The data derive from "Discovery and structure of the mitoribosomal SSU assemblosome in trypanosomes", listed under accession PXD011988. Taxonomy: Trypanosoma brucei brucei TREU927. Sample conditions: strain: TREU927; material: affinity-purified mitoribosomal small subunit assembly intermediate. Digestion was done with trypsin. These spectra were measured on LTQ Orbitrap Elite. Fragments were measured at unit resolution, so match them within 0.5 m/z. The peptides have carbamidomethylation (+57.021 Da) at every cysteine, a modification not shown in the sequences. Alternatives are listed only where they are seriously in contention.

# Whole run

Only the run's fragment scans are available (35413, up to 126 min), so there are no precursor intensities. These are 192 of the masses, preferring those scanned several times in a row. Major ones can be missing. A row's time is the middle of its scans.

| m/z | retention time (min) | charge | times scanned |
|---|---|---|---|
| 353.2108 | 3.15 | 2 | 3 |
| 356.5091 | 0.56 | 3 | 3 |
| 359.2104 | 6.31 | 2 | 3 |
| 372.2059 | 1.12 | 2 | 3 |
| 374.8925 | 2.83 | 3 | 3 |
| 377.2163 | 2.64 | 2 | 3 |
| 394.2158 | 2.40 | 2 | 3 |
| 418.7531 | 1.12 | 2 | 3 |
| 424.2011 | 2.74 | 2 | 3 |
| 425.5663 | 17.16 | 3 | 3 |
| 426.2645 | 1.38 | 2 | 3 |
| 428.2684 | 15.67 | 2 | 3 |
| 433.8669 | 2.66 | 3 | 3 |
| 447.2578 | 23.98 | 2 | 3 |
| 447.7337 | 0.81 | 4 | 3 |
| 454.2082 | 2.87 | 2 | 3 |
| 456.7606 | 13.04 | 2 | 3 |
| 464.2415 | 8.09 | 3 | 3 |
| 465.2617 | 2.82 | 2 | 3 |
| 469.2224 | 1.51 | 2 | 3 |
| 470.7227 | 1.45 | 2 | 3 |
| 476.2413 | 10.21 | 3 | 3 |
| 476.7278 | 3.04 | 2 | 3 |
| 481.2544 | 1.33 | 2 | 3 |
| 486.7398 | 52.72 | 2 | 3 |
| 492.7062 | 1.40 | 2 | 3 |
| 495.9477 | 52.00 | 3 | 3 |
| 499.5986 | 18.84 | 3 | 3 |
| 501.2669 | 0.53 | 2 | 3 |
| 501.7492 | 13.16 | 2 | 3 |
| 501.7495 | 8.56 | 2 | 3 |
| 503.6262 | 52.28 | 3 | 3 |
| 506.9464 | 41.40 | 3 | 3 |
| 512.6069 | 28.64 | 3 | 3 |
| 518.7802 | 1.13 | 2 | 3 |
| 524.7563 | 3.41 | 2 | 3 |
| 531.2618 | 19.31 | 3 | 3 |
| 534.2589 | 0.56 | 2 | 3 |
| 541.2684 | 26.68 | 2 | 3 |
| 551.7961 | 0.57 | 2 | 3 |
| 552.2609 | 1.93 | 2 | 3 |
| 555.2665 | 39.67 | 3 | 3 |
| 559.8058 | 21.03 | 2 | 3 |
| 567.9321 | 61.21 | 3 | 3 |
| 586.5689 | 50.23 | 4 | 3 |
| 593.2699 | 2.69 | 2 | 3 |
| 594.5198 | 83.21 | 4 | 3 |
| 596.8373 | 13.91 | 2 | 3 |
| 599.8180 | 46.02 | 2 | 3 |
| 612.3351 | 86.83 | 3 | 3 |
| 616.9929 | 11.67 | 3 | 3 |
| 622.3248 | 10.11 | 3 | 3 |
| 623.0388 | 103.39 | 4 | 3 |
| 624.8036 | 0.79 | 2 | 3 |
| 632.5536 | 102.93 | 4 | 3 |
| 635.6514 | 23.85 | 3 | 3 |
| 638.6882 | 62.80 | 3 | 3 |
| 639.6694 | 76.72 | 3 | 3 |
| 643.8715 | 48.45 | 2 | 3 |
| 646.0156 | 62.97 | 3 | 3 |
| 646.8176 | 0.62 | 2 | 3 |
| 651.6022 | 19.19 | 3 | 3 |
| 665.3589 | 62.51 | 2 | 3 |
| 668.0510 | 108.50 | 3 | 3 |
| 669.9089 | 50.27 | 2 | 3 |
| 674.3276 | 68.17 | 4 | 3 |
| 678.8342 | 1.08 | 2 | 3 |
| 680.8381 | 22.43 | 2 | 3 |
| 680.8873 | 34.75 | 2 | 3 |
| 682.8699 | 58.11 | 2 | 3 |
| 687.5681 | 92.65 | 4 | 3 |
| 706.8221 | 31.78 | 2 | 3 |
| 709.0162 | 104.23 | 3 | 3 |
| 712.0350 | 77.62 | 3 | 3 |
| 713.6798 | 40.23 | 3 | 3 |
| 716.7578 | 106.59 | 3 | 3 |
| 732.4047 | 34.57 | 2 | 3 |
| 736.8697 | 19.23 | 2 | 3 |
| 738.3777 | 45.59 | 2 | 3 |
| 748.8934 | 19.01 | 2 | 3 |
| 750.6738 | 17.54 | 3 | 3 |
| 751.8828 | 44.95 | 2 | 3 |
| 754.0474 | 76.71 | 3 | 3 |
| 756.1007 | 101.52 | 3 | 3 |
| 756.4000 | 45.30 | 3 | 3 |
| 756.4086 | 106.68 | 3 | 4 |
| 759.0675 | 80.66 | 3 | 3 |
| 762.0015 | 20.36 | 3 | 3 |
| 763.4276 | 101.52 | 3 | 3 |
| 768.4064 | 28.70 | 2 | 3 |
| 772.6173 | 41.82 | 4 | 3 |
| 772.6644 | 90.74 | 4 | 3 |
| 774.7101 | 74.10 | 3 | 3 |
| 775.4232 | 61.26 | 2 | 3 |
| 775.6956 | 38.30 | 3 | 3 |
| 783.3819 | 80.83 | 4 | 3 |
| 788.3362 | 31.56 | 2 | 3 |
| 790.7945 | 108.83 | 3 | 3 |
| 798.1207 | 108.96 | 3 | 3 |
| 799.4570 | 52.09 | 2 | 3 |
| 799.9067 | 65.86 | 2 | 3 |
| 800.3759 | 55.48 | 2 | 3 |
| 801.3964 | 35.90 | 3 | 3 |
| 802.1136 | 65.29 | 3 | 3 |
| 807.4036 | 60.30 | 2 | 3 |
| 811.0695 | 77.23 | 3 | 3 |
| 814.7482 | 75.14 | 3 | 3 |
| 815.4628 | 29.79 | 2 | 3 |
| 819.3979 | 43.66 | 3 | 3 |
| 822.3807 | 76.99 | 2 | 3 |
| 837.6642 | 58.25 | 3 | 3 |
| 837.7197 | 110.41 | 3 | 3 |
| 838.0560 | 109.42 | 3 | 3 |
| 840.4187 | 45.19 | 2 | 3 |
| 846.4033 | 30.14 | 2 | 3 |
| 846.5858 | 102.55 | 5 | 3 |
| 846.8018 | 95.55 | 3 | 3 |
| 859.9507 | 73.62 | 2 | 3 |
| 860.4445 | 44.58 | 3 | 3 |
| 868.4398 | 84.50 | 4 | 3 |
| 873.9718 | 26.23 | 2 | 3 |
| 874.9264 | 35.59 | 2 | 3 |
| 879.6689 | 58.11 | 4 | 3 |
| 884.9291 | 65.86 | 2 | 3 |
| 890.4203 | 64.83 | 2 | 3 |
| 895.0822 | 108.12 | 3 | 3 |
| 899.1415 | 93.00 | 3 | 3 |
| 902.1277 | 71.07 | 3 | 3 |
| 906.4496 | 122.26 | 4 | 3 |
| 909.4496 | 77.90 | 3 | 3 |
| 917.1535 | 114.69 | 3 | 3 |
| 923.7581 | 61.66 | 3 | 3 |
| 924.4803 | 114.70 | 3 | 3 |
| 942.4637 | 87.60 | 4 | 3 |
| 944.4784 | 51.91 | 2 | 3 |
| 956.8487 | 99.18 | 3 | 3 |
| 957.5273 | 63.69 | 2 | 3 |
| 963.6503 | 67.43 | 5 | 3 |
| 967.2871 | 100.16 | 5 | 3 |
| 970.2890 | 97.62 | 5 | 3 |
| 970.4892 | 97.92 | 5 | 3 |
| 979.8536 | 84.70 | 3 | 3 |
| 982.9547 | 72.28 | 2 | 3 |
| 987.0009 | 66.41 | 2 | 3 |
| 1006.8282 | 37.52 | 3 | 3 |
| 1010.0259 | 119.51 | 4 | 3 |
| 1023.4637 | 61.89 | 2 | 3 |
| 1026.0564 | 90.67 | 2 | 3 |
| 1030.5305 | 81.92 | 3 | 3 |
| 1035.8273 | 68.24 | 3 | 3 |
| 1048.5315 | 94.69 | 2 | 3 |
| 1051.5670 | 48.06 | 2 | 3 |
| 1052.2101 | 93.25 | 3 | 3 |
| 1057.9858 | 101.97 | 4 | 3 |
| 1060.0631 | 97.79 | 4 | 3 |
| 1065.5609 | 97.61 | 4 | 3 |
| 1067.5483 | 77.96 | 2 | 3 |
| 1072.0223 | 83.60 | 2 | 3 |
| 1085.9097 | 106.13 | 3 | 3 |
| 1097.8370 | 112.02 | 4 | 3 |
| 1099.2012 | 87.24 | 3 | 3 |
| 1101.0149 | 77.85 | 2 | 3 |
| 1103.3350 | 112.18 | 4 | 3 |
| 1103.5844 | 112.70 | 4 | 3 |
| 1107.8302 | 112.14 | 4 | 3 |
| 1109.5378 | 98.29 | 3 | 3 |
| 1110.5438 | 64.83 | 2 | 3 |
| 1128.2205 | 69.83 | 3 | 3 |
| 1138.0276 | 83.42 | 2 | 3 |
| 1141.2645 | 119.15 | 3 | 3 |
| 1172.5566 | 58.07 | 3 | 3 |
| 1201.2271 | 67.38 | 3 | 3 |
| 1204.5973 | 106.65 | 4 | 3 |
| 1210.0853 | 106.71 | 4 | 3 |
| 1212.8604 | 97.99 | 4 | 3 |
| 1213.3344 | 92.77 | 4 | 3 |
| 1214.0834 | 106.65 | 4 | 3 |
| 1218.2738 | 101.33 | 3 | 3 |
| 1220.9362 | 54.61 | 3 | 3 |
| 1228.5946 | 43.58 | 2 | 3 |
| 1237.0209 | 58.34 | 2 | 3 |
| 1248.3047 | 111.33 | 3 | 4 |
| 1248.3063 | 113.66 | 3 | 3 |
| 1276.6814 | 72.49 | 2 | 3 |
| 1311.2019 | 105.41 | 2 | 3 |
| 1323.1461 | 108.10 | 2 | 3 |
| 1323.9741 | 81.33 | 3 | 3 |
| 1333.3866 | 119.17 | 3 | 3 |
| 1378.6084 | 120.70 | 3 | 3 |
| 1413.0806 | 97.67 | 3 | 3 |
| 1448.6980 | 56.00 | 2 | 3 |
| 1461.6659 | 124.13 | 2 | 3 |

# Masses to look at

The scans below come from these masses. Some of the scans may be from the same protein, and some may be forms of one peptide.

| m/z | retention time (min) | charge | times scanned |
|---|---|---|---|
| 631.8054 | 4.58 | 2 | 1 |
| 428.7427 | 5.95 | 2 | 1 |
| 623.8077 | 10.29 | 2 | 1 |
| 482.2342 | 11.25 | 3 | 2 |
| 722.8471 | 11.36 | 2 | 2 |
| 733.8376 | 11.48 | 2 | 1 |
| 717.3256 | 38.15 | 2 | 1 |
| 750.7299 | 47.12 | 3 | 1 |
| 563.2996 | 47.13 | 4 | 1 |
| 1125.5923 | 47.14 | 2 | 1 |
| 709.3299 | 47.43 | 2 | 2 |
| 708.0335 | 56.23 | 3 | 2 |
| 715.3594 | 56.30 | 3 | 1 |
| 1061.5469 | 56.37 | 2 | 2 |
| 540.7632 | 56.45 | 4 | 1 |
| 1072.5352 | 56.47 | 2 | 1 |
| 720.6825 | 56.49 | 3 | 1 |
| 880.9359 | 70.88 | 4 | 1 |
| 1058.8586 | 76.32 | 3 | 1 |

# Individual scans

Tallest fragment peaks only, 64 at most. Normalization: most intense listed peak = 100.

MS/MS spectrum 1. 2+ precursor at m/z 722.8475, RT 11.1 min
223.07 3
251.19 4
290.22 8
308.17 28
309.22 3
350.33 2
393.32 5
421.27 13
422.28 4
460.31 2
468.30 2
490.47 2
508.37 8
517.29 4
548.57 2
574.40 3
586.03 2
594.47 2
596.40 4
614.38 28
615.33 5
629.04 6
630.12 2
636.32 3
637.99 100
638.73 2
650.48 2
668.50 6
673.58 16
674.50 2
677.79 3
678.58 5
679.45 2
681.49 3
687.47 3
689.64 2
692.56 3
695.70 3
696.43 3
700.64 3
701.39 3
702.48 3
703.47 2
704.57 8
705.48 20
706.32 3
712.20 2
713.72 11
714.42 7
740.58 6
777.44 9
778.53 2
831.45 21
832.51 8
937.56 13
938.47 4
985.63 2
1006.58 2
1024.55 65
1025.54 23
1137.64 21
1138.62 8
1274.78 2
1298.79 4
Labelled peaks: 460.31 y4 | 517.29 y5 | 614.38 y6 | 777.44 y7 | 937.56 y8 | 1024.55 y9 | 1137.64 y10 | 1274.78 y11 | 637.99 y11++ | 673.58 y12++ | 308.17 b3 | 421.27 b4 | 508.37 b5 | 668.50 b6 | 831.45 b7 | 985.63 b9 | 1298.79 b12 | 596.40 y6-H2O | 1006.58 y9-H2O | 290.22 b3-H2O | 490.47 b5-H2O | 393.32 a4 | 713.72 p-H2O++ | 422.28 b4 iso1 | 615.33 y6 iso1 | 778.53 y7 iso1 | 832.51 b7 iso1 | 938.47 y8 iso1 | 1025.54 y9 iso1 | 1138.62 y10 iso1
Likeliest peptide: VAHISCYPGPTDK
ID confidence: 0.99
Runners-up: nothing close
From: Ribosomal protein L22p/L17e (Tb07.13M20.680, Q57Y86)

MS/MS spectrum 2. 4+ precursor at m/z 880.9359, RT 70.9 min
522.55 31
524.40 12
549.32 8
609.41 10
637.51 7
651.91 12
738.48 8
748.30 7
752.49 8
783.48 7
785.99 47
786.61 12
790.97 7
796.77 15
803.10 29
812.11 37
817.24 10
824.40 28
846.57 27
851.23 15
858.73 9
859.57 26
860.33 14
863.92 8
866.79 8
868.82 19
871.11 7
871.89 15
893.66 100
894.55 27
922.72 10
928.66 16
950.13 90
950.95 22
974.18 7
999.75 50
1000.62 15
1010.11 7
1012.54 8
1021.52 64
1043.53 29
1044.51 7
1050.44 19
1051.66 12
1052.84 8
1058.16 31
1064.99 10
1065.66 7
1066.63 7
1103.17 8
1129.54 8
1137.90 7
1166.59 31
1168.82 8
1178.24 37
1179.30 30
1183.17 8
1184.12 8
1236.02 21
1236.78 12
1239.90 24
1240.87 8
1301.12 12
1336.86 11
Labelled peaks: 609.41 y5 | 783.48 y7 | 1043.53 y9 | 522.55 y9++ | 893.66 y15++ | 950.13 y16++ | 999.75 y17++ | 1064.99 y18++ | 1129.54 y19++ | 1178.24 y20++ | 785.99 y20+++ | 1236.02 y21++ | 824.40 y21+++ | 524.40 b5 | 637.51 b6 | 738.48 b7 | 1166.59 b11 | 812.11 b15++ | 868.82 b16++ | 1103.17 b20++ | 1183.17 b21++ | 1239.90 b22++ | 803.10 b15-H2O++ | 859.57 b16-H2O++ or b23+++ | 922.72 b9 or y24-H2O+++ | 1044.51 y9 iso1
Likeliest peptide: SSHLVLTLAEDPEMVLPDRTCLPYSSLMSMK
ID confidence: 0.99
Runners-up: nothing close
From: Ribosomal protein L22p/L17e (Tb07.13M20.680, Q57Y86)

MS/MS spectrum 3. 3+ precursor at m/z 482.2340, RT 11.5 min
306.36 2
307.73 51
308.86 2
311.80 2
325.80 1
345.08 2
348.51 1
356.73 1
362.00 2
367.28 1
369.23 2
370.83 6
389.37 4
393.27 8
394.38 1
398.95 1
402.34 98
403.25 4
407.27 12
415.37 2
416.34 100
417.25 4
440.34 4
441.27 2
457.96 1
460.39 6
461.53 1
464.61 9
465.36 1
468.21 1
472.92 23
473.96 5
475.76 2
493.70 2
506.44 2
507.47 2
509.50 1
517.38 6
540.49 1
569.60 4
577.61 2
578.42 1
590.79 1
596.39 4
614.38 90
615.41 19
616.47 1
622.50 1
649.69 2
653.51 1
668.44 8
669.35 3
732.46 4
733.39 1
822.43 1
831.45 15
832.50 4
The same neutral mass as scan 1, in a different charge state and at about the same time. Recurring here: scan 1's b6, b7, y5 and y6.
Labelled peaks: 517.38 y5 | 614.38 y6 | 307.73 y6++ | 389.37 y7++ | 668.44 b6 | 831.45 b7 | 416.34 b7++ | 464.61 b8++ | 596.39 y6-H2O | 407.27 b7-H2O++ | 393.27 a4 | 615.41 y6 iso1 | 669.35 b6 iso1 | 832.50 b7 iso1
Likeliest peptide: VAHISCYPGPTDK
ID confidence: 0.99
Runners-up: nothing close
From: Ribosomal protein L22p/L17e (Tb07.13M20.680, Q57Y86)

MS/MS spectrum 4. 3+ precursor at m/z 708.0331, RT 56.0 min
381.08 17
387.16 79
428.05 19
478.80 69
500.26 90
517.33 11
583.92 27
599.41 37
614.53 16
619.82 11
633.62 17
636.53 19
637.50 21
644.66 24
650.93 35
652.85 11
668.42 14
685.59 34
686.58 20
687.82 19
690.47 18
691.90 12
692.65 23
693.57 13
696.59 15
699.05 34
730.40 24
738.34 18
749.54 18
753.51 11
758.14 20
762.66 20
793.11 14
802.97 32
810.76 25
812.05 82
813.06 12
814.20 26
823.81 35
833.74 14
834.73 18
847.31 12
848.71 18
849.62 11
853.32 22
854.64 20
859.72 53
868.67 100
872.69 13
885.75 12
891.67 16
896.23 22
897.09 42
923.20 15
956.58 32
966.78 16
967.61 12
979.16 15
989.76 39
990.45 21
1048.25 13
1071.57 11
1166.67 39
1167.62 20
Relative to scan 2, this peptide measures about 1398.64 Da lighter. Recurring here: that scan's b6, b7, b11, b15++ and b16++. Shifted by that mass, divided by the ion's charge: that scan's y20++ to 478.80 (y8++ here).
Labelled peaks: 387.16 y3 | 500.26 y4 | 599.41 y5 | 730.40 y6 | 956.58 y8 | 478.80 y8++ | 1071.57 y9 | 636.53 y11++ | 637.50 b6 | 738.34 b7 | 1166.67 b11 | 583.92 b11++ | 762.66 b14++ | 812.05 b15++ | 868.67 b16++ | 802.97 b15-H2O++ | 859.72 y7 or b16-H2O++ | 1167.62 b11 iso1
Likeliest peptide: SSHLVLTLAEDPEMVLPDR
ID confidence: 0.99
Runners-up: nothing close
From: Ribosomal protein L22p/L17e (Tb07.13M20.680, Q57Y86)

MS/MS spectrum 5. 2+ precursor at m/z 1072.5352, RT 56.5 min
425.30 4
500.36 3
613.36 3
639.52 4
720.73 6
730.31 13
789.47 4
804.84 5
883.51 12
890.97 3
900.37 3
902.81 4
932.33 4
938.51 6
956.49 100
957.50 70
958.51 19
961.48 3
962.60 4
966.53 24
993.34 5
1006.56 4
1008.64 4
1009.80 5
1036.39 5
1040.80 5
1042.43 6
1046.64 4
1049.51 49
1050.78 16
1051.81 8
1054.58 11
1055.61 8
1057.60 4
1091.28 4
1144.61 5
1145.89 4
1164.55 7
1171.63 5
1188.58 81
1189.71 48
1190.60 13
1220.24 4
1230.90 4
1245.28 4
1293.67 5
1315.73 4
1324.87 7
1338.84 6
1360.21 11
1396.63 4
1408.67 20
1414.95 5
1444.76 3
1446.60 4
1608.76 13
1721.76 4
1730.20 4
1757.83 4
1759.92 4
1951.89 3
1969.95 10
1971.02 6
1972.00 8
Labelled peaks: 500.36 y4 | 730.31 y6 | 956.49 y8 | 1293.67 y11 | 425.30 b4 | 1188.58 b11 | 1757.83 b16 | 938.51 y8-H2O | 1396.63 b13-H2O | 1969.95 y17 or b18 | 957.50 y8 iso1 | 1189.71 b11 iso1
Likeliest peptide: SSHLVLTLAEDPEMVLPDR with a sodium ion in place of a proton (+21.982 Da) (unlocalised)
ID confidence: 0.40
Runners-up: something else [0.60]
From: Ribosomal protein L22p/L17e (Tb07.13M20.680, Q57Y86), if the peptide is right

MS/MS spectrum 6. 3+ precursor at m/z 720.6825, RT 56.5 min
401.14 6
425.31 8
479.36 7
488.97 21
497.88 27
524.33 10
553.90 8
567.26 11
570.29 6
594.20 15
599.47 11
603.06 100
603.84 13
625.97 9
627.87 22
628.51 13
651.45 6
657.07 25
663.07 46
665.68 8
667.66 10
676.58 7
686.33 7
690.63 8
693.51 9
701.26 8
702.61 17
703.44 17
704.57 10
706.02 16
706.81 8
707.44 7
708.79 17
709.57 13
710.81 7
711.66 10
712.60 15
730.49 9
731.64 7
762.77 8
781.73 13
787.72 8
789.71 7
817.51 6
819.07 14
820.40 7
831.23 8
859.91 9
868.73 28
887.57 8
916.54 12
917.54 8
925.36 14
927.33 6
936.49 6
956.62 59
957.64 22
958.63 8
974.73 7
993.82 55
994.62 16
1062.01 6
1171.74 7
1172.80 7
Relative to scan 4, the neutral mass is about 37.95 Da heavier. The peaks in common include that scan's y5, y6 and y8. Moved by the same mass, divided by the ion's charge: scan 4's b11++ to 603.06, b14++ to 781.73, b15++ to 831.23, b16++ to 887.57.
Labelled peaks: 599.47 y5 | 730.49 y6 | 956.62 y8 | 762.77 y13++ | 819.07 y14++ | 868.73 y15++ | 925.36 y16++ | 663.07 y17+++ | 425.31 b4 | 524.33 b5 | 603.06 b11++ | 651.45 b12++ | 781.73 b14++ | 831.23 b15++ | 887.57 b16++ | 993.82 y17++ or b18++ | 957.64 y8 iso1
Likeliest peptide: SSHLVLTLAEDPEMVLPDR with a calcium ion in place of two protons (+37.947 Da) (unlocalised)
ID confidence: 0.90
Runners-up: nothing close
From: Ribosomal protein L22p/L17e (Tb07.13M20.680, Q57Y86)

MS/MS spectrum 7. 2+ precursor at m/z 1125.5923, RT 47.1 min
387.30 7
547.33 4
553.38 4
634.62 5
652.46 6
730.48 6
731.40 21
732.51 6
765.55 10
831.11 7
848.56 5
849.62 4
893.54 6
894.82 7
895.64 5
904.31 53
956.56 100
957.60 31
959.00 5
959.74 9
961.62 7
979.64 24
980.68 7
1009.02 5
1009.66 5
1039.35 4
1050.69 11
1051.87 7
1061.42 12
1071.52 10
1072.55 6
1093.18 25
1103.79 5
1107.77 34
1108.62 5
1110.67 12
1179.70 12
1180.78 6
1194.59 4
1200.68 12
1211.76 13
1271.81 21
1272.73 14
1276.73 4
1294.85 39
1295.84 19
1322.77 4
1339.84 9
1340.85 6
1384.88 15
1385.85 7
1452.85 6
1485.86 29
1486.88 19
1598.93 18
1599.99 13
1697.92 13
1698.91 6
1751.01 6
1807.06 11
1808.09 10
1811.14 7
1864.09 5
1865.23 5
Against scan 4, this peptide measures about 128.09 Da heavier. Recurring here: that scan's y3, y6, y8 and y9. Shifted by that mass: that scan's b6 to 765.55 (b7 here), b11 to 1294.85 (b12 here).
Labelled peaks: 387.30 y3 | 730.48 y6 | 956.56 y8 | 1071.52 y9 | 1200.68 y10 | 1271.81 y11 | 1384.88 y12 | 1485.86 y13 | 1598.93 y14 | 1697.92 y15 | 1811.14 y16 | 553.38 b5 | 652.46 b6 | 765.55 b7 | 979.64 b9 | 1050.69 b10 | 1179.70 b11 | 1294.85 b12 | 1751.01 b16 | 1864.09 b17 | 634.62 b6-H2O | 848.56 b8-H2O | 961.62 b9-H2O | 1276.73 b12-H2O | 957.60 y8 iso1 | 980.68 b9 iso1 | 1051.87 b10 iso1 | 1072.55 y9 iso1 | 1180.78 b11 iso1 | 1272.73 y11 iso1 | 1295.84 b12 iso1 | 1385.85 y12 iso1 | 1486.88 y13 iso1 | 1599.99 y14 iso1 | 1698.91 y15 iso1 | 1865.23 b17 iso1
Likeliest peptide: KSSHLVLTLAEDPEMVLPDR
ID confidence: 0.99
Runners-up: nothing close
From: Ribosomal protein L22p/L17e (Tb07.13M20.680, Q57Y86)

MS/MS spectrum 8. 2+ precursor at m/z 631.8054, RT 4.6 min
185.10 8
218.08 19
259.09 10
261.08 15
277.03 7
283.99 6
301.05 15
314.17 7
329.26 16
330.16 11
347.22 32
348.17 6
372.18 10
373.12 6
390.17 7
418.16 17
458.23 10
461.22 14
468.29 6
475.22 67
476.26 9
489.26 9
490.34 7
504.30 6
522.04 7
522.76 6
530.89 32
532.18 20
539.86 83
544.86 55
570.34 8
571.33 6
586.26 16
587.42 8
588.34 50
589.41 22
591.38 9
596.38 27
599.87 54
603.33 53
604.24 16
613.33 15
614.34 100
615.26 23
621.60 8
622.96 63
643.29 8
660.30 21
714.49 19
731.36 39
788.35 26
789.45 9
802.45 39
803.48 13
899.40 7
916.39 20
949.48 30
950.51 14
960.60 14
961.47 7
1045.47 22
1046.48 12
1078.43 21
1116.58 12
Labelled peaks: 218.08 y2 | 347.22 y3 | 418.16 y4 | 475.22 y5 | 603.33 y6 | 731.36 y7 | 802.45 y8 | 949.48 y9 | 1078.43 y10 | 539.86 y10++ | 596.38 y11++ | 185.10 b2 | 314.17 b3 | 461.22 b4 | 532.18 b5 | 660.30 b6 | 788.35 b7 | 916.39 b9 | 1045.47 b10 | 1116.58 b11 | 329.26 y3-H2O | 458.23 y5-NH3 | 586.26 y6-NH3 | 530.89 y10-H2O++ | 643.29 b6-NH3 | 899.40 b9-NH3 | 504.30 a5 | 622.96 p-H2O++ | 476.26 y5 iso1 | 587.42 y6-NH3 iso1 | 604.24 y6 iso1 | 789.45 b7 iso1 | 803.48 y8 iso1 | 950.51 y9 iso1 | 1046.48 b10 iso1
Likeliest peptide: ALEM(+15.99)AQQGAEAK
ID confidence: 0.99
Runners-up: nothing close
From: Ribosomal protein L22p/L17e (Tb07.13M20.680, Q57Y86)

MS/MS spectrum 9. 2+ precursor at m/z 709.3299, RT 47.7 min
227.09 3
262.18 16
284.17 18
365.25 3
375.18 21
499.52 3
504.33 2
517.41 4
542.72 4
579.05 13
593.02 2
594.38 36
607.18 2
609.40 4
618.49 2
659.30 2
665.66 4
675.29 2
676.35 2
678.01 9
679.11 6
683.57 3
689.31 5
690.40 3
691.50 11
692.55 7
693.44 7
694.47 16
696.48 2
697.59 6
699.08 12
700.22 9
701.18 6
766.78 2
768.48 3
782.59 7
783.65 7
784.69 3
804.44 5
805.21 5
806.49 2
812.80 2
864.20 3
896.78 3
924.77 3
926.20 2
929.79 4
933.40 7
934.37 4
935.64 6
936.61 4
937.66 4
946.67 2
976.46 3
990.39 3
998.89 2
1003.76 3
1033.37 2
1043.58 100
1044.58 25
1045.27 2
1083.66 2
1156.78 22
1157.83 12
Labelled peaks: 365.25 y3 | 609.40 y5 | 696.48 y6 | 1043.58 y9 | 1156.78 y10 | 579.05 y10++ | 262.18 b2 | 375.18 b3 | 694.47 a6 | 1044.58 y9 iso1 | 1157.83 y10 iso1
Likeliest peptide: TCLPYSSLMSMK
ID confidence: 0.99
Runners-up: nothing close
From: Ribosomal protein L22p/L17e (Tb07.13M20.680, Q57Y86)

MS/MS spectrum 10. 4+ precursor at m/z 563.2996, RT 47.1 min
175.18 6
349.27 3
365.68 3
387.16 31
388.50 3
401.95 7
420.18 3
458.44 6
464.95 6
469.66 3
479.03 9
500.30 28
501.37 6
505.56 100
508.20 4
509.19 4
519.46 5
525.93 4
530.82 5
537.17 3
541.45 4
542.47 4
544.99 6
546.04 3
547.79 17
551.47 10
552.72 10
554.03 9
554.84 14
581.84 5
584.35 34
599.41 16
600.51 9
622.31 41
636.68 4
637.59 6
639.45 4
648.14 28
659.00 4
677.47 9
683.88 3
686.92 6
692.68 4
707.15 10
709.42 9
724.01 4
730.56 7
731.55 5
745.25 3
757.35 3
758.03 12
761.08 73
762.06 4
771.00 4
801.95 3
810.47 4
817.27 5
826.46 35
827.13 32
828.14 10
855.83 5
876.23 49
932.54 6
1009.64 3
Against scan 4, this peptide measures about 128.09 Da heavier. The peaks in common include that scan's y3, y4, y5, y6 and y8++. Moved by the same mass, divided by the ion's charge: scan 4's b11++ to 648.14 (b12++ here), b14++ to 826.46 (b15++ here), b15++ to 876.23 (b16++ here), b16++ to 932.54 (b17++ here).
Labelled peaks: 175.18 y1 | 387.16 y3 | 500.30 y4 | 599.41 y5 | 730.56 y6 | 479.03 y8++ | 525.93 b10++ | 648.14 b12++ | 761.08 b14++ | 826.46 b15++ | 551.47 b15+++ | 876.23 b16++ | 584.35 b16+++ | 932.54 b17++ | 622.31 b17+++ | 501.37 y4 iso1
Likeliest peptide: KSSHLVLTLAEDPEMVLPDR
ID confidence: 0.99
Runners-up: nothing close
From: Ribosomal protein L22p/L17e (Tb07.13M20.680, Q57Y86)

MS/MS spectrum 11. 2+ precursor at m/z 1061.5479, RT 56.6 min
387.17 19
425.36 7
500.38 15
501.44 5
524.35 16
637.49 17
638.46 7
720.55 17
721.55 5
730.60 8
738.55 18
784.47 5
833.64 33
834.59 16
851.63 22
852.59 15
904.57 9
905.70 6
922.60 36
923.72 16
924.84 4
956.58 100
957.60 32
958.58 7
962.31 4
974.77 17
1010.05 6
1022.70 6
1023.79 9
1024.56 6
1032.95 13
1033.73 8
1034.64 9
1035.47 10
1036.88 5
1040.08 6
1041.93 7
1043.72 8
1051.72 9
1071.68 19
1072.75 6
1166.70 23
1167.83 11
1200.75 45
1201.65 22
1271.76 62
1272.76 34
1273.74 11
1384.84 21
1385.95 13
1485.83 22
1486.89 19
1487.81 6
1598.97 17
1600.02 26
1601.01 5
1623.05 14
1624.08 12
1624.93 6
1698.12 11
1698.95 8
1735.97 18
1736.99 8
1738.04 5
Same neutral mass as scan 4, in a different charge state. Recurring here: that scan's b6, b7, b11, y3, y4, y6, y8 and y9.
Labelled peaks: 387.17 y3 | 500.38 y4 | 730.60 y6 | 956.58 y8 | 1071.68 y9 | 1200.75 y10 | 1271.76 y11 | 1384.84 y12 | 1485.83 y13 | 1598.97 y14 | 1698.12 y15 | 425.36 b4 | 524.35 b5 | 637.49 b6 | 738.55 b7 | 851.63 b8 | 922.60 b9 | 1051.72 b10 | 1166.70 b11 | 1623.05 b15 | 1735.97 b16 | 720.55 b7-H2O | 833.64 b8-H2O | 904.57 b9-H2O | 974.77 y17++ or b18++ | 501.44 y4 iso1 | 638.46 b6 iso1 | 834.59 b8-H2O iso1 | 852.59 b8 iso1 | 905.70 b9-H2O iso1 | 923.72 b9 iso1 | 957.60 y8 iso1 | 1072.75 y9 iso1 | 1167.83 b11 iso1 | 1201.65 y10 iso1 | 1272.76 y11 iso1 | 1385.95 y12 iso1 | 1486.89 y13 iso1 | 1624.08 b15 iso1 | 1698.95 y15 iso1 | 1736.99 b16 iso1
Likeliest peptide: SSHLVLTLAEDPEMVLPDR
ID confidence: 0.99
Runners-up: nothing close
From: Ribosomal protein L22p/L17e (Tb07.13M20.680, Q57Y86)

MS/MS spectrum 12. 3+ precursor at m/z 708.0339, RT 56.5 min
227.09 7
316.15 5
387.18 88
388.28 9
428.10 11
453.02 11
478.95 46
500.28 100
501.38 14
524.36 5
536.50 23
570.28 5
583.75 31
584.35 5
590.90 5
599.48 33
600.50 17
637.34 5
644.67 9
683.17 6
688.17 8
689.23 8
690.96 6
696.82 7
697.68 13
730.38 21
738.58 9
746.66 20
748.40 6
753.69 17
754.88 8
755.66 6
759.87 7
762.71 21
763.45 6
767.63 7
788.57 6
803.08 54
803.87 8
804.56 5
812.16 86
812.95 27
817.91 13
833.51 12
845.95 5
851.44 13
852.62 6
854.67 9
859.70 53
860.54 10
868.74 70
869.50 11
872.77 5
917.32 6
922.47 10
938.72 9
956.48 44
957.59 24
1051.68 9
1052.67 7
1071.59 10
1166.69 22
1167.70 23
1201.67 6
The same neutral mass as scan 11, in a different charge state and at about the same time. Shared peaks include that scan's b9, b10, b11, y3, y4, y6, y8 and y9.
Labelled peaks: 387.18 y3 | 500.28 y4 | 599.48 y5 | 730.38 y6 | 956.48 y8 | 478.95 y8++ | 1071.59 y9 | 536.50 y9++ | 524.36 b5 | 637.34 b6 | 851.44 b8 | 922.47 b9 | 1051.68 b10 | 1166.69 b11 | 583.75 b11++ | 696.82 b13++ | 762.71 b14++ | 812.16 b15++ | 868.74 b16++ | 833.51 b8-H2O | 453.02 b9-H2O++ | 803.08 b15-H2O++ | 859.70 b16-H2O++ | 388.28 y3 iso1 | 501.38 y4 iso1 | 600.50 y5 iso1 | 852.62 b8 iso1 | 957.59 y8 iso1 | 1052.67 b10 iso1
Likeliest peptide: SSHLVLTLAEDPEMVLPDR
ID confidence: 0.99
Runners-up: nothing close
From: Ribosomal protein L22p/L17e (Tb07.13M20.680, Q57Y86)

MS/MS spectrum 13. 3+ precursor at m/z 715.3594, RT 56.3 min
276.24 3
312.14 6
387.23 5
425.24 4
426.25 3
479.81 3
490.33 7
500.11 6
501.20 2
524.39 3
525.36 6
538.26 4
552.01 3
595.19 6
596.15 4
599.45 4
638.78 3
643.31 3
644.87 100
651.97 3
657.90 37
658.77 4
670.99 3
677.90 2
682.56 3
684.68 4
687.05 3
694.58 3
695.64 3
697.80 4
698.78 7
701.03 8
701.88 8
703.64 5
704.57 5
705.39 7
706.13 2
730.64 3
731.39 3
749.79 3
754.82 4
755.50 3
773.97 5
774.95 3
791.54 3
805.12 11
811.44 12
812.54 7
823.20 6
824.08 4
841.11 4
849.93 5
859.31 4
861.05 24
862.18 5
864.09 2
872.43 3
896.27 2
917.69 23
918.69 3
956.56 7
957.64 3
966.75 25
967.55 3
Labelled peaks: 387.23 y3 | 599.45 y5 | 956.56 y8 | 312.14 b3 | 425.24 b4 | 524.39 b5 | 957.64 y8 iso1
Likeliest peptide: SSHLVLTLAEDPEMVLPDR + a sodium ion in place of a proton (+21.982 Da) (site open)
ID confidence: 0.40
Runners-up: something else [0.60]
From: Ribosomal protein L22p/L17e (Tb07.13M20.680, Q57Y86), if the peptide is right

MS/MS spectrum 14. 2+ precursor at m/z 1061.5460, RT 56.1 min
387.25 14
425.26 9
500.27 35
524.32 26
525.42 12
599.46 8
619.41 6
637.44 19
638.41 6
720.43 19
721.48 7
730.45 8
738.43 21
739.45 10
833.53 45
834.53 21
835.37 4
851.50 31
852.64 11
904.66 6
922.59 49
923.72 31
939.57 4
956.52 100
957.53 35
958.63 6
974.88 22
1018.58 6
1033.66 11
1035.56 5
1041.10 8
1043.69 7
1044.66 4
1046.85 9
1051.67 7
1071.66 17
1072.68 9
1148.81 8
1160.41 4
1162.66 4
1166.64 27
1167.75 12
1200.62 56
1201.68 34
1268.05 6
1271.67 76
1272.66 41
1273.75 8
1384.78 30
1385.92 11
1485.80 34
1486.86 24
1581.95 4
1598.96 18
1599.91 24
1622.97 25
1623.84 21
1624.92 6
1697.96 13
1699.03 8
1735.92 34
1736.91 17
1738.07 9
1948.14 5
The same neutral mass as scan 4, in a different charge state and at about the same time. Recurring here: scan 4's b7, b11, y3, y4, y5, y6, y8 and y9.
Labelled peaks: 387.25 y3 | 500.27 y4 | 599.46 y5 | 730.45 y6 | 956.52 y8 | 1071.66 y9 | 1200.62 y10 | 1271.67 y11 | 1384.78 y12 | 1485.80 y13 | 1598.96 y14 | 1697.96 y15 | 425.26 b4 | 524.32 b5 | 637.44 b6 | 738.43 b7 | 851.50 b8 | 922.59 b9 | 1051.67 b10 | 1166.64 b11 | 1622.97 b15 | 1735.92 b16 | 939.57 y8-NH3 | 1581.95 y14-NH3 | 619.41 b6-H2O | 720.43 b7-H2O | 833.53 b8-H2O | 904.66 b9-H2O | 1033.66 b10-H2O | 974.88 y17++ or b18++ | 525.42 b5 iso1 | 638.41 b6 iso1 | 739.45 b7 iso1 | 834.53 b8-H2O iso1 | 852.64 b8 iso1 | 923.72 b9 iso1 | 957.53 y8 iso1 | 1072.68 y9 iso1 | 1167.75 b11 iso1 | 1201.68 y10 iso1 | 1272.66 y11 iso1 | 1385.92 y12 iso1 | 1486.86 y13 iso1 | 1623.84 b15 iso1 | 1699.03 y15 iso1 | 1736.91 b16 iso1
Likeliest peptide: SSHLVLTLAEDPEMVLPDR
ID confidence: 0.99
Runners-up: nothing close
From: Ribosomal protein L22p/L17e (Tb07.13M20.680, Q57Y86)

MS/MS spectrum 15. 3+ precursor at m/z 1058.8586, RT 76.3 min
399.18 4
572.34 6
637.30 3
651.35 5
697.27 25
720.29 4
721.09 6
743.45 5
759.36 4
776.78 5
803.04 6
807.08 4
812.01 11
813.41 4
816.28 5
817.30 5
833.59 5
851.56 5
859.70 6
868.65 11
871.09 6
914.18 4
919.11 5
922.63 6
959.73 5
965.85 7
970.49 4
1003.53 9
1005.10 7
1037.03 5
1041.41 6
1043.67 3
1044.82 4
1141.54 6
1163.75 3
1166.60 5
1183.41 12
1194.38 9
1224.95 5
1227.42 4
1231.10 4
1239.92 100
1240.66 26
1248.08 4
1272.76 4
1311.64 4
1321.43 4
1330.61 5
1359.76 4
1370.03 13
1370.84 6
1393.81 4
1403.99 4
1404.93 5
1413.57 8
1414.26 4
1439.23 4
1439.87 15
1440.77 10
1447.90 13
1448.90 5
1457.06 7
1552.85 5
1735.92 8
Against scan 2, this peptide measures about 346.16 Da lighter. Shared peaks include scan 2's b6, b11, b15++, b16++, b21++ and b22++. Moved by the same mass, divided by the ion's charge: that scan's y9 to 697.27 (y6 here), y20++ to 1005.10 (y17++ here).
Labelled peaks: 697.27 y6 | 970.49 y8 | 1439.87 y12 | 1552.85 y13 | 1005.10 y17++ | 637.30 b6 | 851.56 b8 | 922.63 b9 | 1166.60 b11 | 812.01 b15++ | 1735.92 b16 | 868.65 b16++ | 1183.41 b21++ | 1239.92 b22++ | 1370.03 b24++ | 1413.57 b25++ | 1457.06 b26++ | 833.59 b8-H2O | 1447.90 b26-H2O++ | 1003.53 b27-H2O+++ or b27-NH3+++ | 1440.77 y12 iso1
Likeliest peptide: SSHLVLTLAEDPEMVLPDRTCLPYSSLM
ID confidence: 0.90
Runners-up: nothing close
From: Ribosomal protein L22p/L17e (Tb07.13M20.680, Q57Y86)

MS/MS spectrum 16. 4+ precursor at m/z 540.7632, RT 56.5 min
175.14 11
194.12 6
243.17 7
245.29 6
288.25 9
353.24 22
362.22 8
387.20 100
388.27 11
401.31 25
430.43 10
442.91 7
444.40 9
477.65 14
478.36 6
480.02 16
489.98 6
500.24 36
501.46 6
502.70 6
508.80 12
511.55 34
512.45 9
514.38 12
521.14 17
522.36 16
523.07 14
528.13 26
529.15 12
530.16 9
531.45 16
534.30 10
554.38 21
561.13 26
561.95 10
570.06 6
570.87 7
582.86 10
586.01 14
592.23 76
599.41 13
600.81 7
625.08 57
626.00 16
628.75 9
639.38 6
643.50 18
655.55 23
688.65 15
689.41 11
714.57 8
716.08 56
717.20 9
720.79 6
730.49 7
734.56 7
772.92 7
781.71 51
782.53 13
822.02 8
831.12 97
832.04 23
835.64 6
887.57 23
Labelled peaks: none made
Likeliest peptide: no confident match

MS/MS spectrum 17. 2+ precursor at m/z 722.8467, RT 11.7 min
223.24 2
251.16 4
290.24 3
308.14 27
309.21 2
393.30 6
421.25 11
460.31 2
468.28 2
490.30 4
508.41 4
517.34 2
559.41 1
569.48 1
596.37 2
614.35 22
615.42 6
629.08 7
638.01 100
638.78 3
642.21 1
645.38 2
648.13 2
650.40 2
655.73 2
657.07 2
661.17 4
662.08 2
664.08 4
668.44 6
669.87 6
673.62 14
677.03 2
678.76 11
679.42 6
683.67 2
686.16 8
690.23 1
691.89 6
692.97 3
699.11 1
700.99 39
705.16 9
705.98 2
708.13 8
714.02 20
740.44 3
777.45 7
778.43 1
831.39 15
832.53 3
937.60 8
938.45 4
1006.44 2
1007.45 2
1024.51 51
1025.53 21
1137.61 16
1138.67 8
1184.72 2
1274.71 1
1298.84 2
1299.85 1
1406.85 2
Same neutral mass as scan 3, at another charge and at about the same time. The peaks in common include scan 3's b6, b7, y5 and y6.
Labelled peaks: 460.31 y4 | 517.34 y5 | 614.35 y6 | 777.45 y7 | 937.60 y8 | 1024.51 y9 | 1137.61 y10 | 638.01 y11++ | 673.62 y12++ | 308.14 b3 | 421.25 b4 | 508.41 b5 | 668.44 b6 | 831.39 b7 | 596.37 y6-H2O | 290.24 b3-H2O | 490.30 b5-H2O | 393.30 a4 | 714.02 p-H2O++ | 615.42 y6 iso1 | 778.43 y7 iso1 | 832.53 b7 iso1 | 938.45 y8 iso1 | 1025.53 y9 iso1 | 1138.67 y10 iso1
Likeliest peptide: VAHISCYPGPTDK
ID confidence: 0.99
Runners-up: nothing close
From: Ribosomal protein L22p/L17e (Tb07.13M20.680, Q57Y86)

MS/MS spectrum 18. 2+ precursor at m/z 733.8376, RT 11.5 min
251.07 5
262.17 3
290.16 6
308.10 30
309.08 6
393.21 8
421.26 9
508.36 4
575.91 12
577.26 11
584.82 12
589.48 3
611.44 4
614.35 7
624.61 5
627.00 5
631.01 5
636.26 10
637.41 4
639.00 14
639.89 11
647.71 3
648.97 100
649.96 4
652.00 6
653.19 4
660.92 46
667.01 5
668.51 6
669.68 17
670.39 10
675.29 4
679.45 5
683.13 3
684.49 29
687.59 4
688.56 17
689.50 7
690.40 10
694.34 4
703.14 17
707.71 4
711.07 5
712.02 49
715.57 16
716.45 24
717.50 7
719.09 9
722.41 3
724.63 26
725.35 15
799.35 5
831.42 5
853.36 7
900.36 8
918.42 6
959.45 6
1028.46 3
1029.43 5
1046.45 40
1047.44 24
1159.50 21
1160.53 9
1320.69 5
Against scan 1, the neutral mass is about 21.98 Da heavier. Shared peaks include that scan's b3, b4, b5 and b7. Moved by the same mass: scan 1's b12 to 1320.69, y6 to 636.26, y7 to 799.35, y8 to 959.45, y9 to 1046.45.
Labelled peaks: 636.26 y6 | 799.35 y7 | 959.45 y8 | 1046.45 y9 | 1159.50 y10 | 648.97 y11++ | 684.49 y12++ | 308.10 b3 | 421.26 b4 | 508.36 b5 | 831.42 b7 | 1320.69 b12 | 660.92 b12++ | 1028.46 y9-H2O | 1029.43 y9-NH3 | 290.16 b3-H2O | 393.21 a4 | 724.63 p-H2O++ | 637.41 y6 iso1 | 1047.44 y9 iso1 | 1160.53 y10 iso1
Likeliest peptide: VAHISCYPGPTDK + a sodium ion in place of a proton (+21.982 Da) (site open)
ID confidence: 0.90
Runners-up: nothing close
From: Ribosomal protein L22p/L17e (Tb07.13M20.680, Q57Y86)

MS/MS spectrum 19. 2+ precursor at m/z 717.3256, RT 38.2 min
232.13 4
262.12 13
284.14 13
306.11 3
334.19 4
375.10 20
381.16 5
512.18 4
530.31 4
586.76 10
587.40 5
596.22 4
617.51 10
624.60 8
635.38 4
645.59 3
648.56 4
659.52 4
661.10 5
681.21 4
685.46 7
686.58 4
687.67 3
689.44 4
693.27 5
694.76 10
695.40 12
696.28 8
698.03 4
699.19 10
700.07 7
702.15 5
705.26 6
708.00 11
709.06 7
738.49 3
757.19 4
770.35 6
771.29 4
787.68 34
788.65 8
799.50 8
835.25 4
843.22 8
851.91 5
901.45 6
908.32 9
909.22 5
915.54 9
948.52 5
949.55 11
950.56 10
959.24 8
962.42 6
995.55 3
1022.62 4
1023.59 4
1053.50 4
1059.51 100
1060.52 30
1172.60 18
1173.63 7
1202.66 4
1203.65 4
Relative to scan 9, the neutral mass is about 15.99 Da heavier. The peaks in common include scan 9's b2 and b3. Shifted by that mass, divided by the ion's charge: that scan's y3 to 381.16, y9 to 1059.51, y10 to 1172.60, y10++ to 586.76.
Labelled peaks: 381.16 y3 | 512.18 y4 | 799.50 y7 | 962.42 y8 | 1059.51 y9 | 530.31 y9++ | 1172.60 y10 | 586.76 y10++ | 262.12 b2 | 375.10 b3 | 635.38 b5 | 1053.50 b9 | 695.40 y6-NH3 | 1060.52 y9 iso1 | 1173.63 y10 iso1
Likeliest peptide: TCLPYSSLMSM(+15.99)K
ID confidence: 0.95
Runners-up: nothing close
From: Ribosomal protein L22p/L17e (Tb07.13M20.680, Q57Y86)

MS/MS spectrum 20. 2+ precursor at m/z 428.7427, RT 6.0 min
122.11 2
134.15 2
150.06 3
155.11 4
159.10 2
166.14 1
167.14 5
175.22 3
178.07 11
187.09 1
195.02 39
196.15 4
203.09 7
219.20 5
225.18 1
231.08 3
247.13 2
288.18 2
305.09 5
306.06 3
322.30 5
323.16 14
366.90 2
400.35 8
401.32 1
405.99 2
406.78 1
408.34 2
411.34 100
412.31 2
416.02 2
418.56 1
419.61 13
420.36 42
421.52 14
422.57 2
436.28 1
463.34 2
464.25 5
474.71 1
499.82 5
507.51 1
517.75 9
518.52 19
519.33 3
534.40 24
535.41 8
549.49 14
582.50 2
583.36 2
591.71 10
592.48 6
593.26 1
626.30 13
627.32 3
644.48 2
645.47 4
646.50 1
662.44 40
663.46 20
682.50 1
Labelled peaks: 175.22 y1 | 322.30 y2 | 534.40 y4 | 662.44 y5 | 400.35 y6++ | 195.02 b2 | 323.16 b3 | 645.47 y5-NH3 | 167.14 a2 | 419.61 p-H2O++ | 646.50 y5-NH3 iso1 | 663.46 y5 iso1
Likeliest peptide: GHQIVFR
ID confidence: 0.99
Runners-up: nothing close
From: Ribosomal protein L22p/L17e (Tb07.13M20.680, Q57Y86)

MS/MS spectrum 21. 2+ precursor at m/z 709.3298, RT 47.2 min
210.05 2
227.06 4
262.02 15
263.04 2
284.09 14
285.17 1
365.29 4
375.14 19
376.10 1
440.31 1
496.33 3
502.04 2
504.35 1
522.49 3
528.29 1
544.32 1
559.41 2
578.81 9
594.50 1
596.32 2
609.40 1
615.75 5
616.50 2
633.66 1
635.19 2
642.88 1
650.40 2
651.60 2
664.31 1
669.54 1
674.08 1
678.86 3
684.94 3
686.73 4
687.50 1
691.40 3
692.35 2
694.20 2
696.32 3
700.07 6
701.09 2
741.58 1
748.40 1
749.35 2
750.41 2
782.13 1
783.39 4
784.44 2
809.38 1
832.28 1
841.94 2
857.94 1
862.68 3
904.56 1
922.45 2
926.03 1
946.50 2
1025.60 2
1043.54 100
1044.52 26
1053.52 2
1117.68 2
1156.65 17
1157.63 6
The same precursor as scan 9. Shared peaks include that scan's b2, b3, y3, y6, y9, y10 and y10++.
Labelled peaks: 365.29 y3 | 496.33 y4 | 696.32 y6 | 783.39 y7 | 946.50 y8 | 1043.54 y9 | 522.49 y9++ | 1156.65 y10 | 578.81 y10++ | 262.02 b2 | 375.14 b3 | 635.19 b5 | 1053.52 b9 | 376.10 b3 iso1 | 784.44 y7 iso1 | 1044.52 y9 iso1 | 1157.63 y10 iso1
Likeliest peptide: TCLPYSSLMSMK
ID confidence: 0.99
Runners-up: nothing close
From: Ribosomal protein L22p/L17e (Tb07.13M20.680, Q57Y86)

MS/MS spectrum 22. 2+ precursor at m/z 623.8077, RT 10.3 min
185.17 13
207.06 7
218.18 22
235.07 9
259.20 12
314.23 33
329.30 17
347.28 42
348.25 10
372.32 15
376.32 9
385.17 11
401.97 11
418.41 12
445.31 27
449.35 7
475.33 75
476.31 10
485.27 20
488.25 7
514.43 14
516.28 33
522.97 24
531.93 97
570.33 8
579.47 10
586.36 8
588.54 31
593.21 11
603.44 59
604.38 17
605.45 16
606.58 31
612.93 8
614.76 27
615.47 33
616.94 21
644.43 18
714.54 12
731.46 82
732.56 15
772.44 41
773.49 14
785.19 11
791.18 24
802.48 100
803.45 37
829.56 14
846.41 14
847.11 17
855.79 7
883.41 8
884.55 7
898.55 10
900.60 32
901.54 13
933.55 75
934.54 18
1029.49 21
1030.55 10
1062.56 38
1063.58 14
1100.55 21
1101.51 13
Against scan 8, this peptide measures about 16.00 Da lighter. The peaks in common include that scan's b3, y2, y3, y4, y5, y6, y7 and y8. Shifted by that mass: that scan's b4 to 445.31, b5 to 516.28, b6 to 644.43, b7 to 772.44, b9 to 900.60.
Labelled peaks: 218.18 y2 | 347.28 y3 | 418.41 y4 | 475.33 y5 | 603.44 y6 | 731.46 y7 | 802.48 y8 | 401.97 y8++ | 933.55 y9 | 1062.56 y10 | 531.93 y10++ | 588.54 y11++ | 185.17 b2 | 314.23 b3 | 445.31 b4 | 516.28 b5 | 644.43 b6 | 772.44 b7 | 829.56 b8 | 900.60 b9 | 1029.49 b10 | 1100.55 b11 | 329.30 y3-H2O | 586.36 y6-NH3 | 883.41 b9-NH3 | 488.25 a5 | 614.76 p-H2O++ | 476.31 y5 iso1 | 604.38 y6 iso1 | 732.56 y7 iso1 | 773.49 b7 iso1 | 803.45 y8 iso1 | 901.54 b9 iso1 | 934.54 y9 iso1 | 1030.55 b10 iso1 | 1063.58 y10 iso1 | 1101.51 b11 iso1
Likeliest peptide: ALEMAQQGAEAK
ID confidence: 0.99
Runners-up: nothing close
From: Ribosomal protein L22p/L17e (Tb07.13M20.680, Q57Y86)

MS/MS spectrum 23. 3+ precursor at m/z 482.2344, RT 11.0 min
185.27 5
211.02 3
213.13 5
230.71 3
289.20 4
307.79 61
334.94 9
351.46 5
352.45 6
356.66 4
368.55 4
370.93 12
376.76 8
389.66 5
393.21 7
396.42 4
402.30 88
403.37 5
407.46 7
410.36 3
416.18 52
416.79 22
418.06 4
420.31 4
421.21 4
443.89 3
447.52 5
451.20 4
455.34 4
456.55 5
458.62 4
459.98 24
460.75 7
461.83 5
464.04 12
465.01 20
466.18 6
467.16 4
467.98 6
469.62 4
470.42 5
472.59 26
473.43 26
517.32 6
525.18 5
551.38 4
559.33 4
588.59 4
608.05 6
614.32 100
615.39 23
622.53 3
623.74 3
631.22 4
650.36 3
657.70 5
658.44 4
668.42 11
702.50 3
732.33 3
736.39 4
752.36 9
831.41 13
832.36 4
Same neutral mass as scan 1, at another charge and at about the same time. The peaks in common include that scan's b4, b6, b7, y5 and y6.
Labelled peaks: 517.32 y5 | 614.32 y6 | 307.79 y6++ | 421.21 b4 | 668.42 b6 | 334.94 b6++ | 831.41 b7 | 416.18 b7++ | 465.01 b8++ | 615.39 y6 iso1 | 832.36 b7 iso1
Likeliest peptide: VAHISCYPGPTDK
ID confidence: 0.99
Runners-up: nothing close
From: Ribosomal protein L22p/L17e (Tb07.13M20.680, Q57Y86)

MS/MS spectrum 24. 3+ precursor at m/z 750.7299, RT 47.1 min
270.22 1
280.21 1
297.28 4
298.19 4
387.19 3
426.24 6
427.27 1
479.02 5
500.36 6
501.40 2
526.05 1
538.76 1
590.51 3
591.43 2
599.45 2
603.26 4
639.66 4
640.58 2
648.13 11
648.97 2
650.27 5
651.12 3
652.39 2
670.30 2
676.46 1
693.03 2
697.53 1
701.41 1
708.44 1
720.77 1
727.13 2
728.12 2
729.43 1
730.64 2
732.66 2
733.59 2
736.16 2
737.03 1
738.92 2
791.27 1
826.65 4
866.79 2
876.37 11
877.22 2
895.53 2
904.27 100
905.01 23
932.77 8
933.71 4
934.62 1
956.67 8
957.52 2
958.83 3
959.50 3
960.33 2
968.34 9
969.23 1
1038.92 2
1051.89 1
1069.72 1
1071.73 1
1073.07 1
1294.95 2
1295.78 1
The same neutral mass as scan 10, in a different charge state and at about the same time. Shared peaks include that scan's b12++, b15++, b16++, b17++, y3, y4, y5 and y8++.
Labelled peaks: 387.19 y3 | 500.36 y4 | 599.45 y5 | 956.67 y8 | 479.02 y8++ | 650.27 y17+++ | 590.51 b11++ | 648.13 b12++ | 826.65 b15++ | 876.37 b16++ | 932.77 b17++ | 501.40 y4 iso1 | 957.52 y8 iso1
Likeliest peptide: KSSHLVLTLAEDPEMVLPDR
ID confidence: 0.99
Runners-up: nothing close
From: Ribosomal protein L22p/L17e (Tb07.13M20.680, Q57Y86)

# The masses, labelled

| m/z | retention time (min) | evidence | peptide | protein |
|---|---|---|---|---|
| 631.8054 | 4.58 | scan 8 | ALEM(+15.99)AQQGAEAK | Tb07.13M20.680 |
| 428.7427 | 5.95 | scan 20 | GHQIVFR | Tb07.13M20.680 |
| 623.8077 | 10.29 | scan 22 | ALEMAQQGAEAK | Tb07.13M20.680 |
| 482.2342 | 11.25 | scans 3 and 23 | VAHISCYPGPTDK | Tb07.13M20.680 |
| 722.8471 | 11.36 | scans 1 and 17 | VAHISCYPGPTDK | Tb07.13M20.680 |
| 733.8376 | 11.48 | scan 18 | VAHISCYPGPTDK, carrying a sodium ion in place of a proton (+21.982 Da) at an undetermined site | Tb07.13M20.680 |
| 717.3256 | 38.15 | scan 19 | TCLPYSSLMSM(+15.99)K | Tb07.13M20.680 |
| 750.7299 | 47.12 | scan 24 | KSSHLVLTLAEDPEMVLPDR | Tb07.13M20.680 |
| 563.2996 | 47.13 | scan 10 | KSSHLVLTLAEDPEMVLPDR | Tb07.13M20.680 |
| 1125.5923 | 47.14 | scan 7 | KSSHLVLTLAEDPEMVLPDR | Tb07.13M20.680 |
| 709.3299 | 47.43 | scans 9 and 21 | TCLPYSSLMSMK | Tb07.13M20.680 |
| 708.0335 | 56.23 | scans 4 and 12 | SSHLVLTLAEDPEMVLPDR | Tb07.13M20.680 |
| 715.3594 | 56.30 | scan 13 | SSHLVLTLAEDPEMVLPDR with a sodium ion in place of a proton (+21.982 Da); the site is not settled (only a guess) | Tb07.13M20.680, if the peptide is right |
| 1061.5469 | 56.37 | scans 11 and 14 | SSHLVLTLAEDPEMVLPDR | Tb07.13M20.680 |
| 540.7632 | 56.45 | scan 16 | unassigned | - |
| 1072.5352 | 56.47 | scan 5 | SSHLVLTLAEDPEMVLPDR plus a sodium ion in place of a proton (+21.982 Da), site not determined (only a guess) | Tb07.13M20.680, if the peptide is right |
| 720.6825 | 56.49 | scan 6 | SSHLVLTLAEDPEMVLPDR and a calcium ion in place of two protons (+37.947 Da), position not fixed by the fragments | Tb07.13M20.680 |
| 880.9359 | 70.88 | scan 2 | SSHLVLTLAEDPEMVLPDRTCLPYSSLMSMK | Tb07.13M20.680 |
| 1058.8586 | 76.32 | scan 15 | SSHLVLTLAEDPEMVLPDRTCLPYSSLM | Tb07.13M20.680 |

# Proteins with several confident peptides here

- Scans 1, 2, 3, 4, 6, 7, 8, 9, 10, 11, 12, 14, 15, 17, 18, 19, 20, 21, 22, 23 and 24: 8 peptides of Ribosomal protein L22p/L17e (Tb07.13M20.680, Q57Y86). These scans cover residues 171-189, 198-210 and 226-257 of its 278 residues. Scans 5 and 13 may belong here too.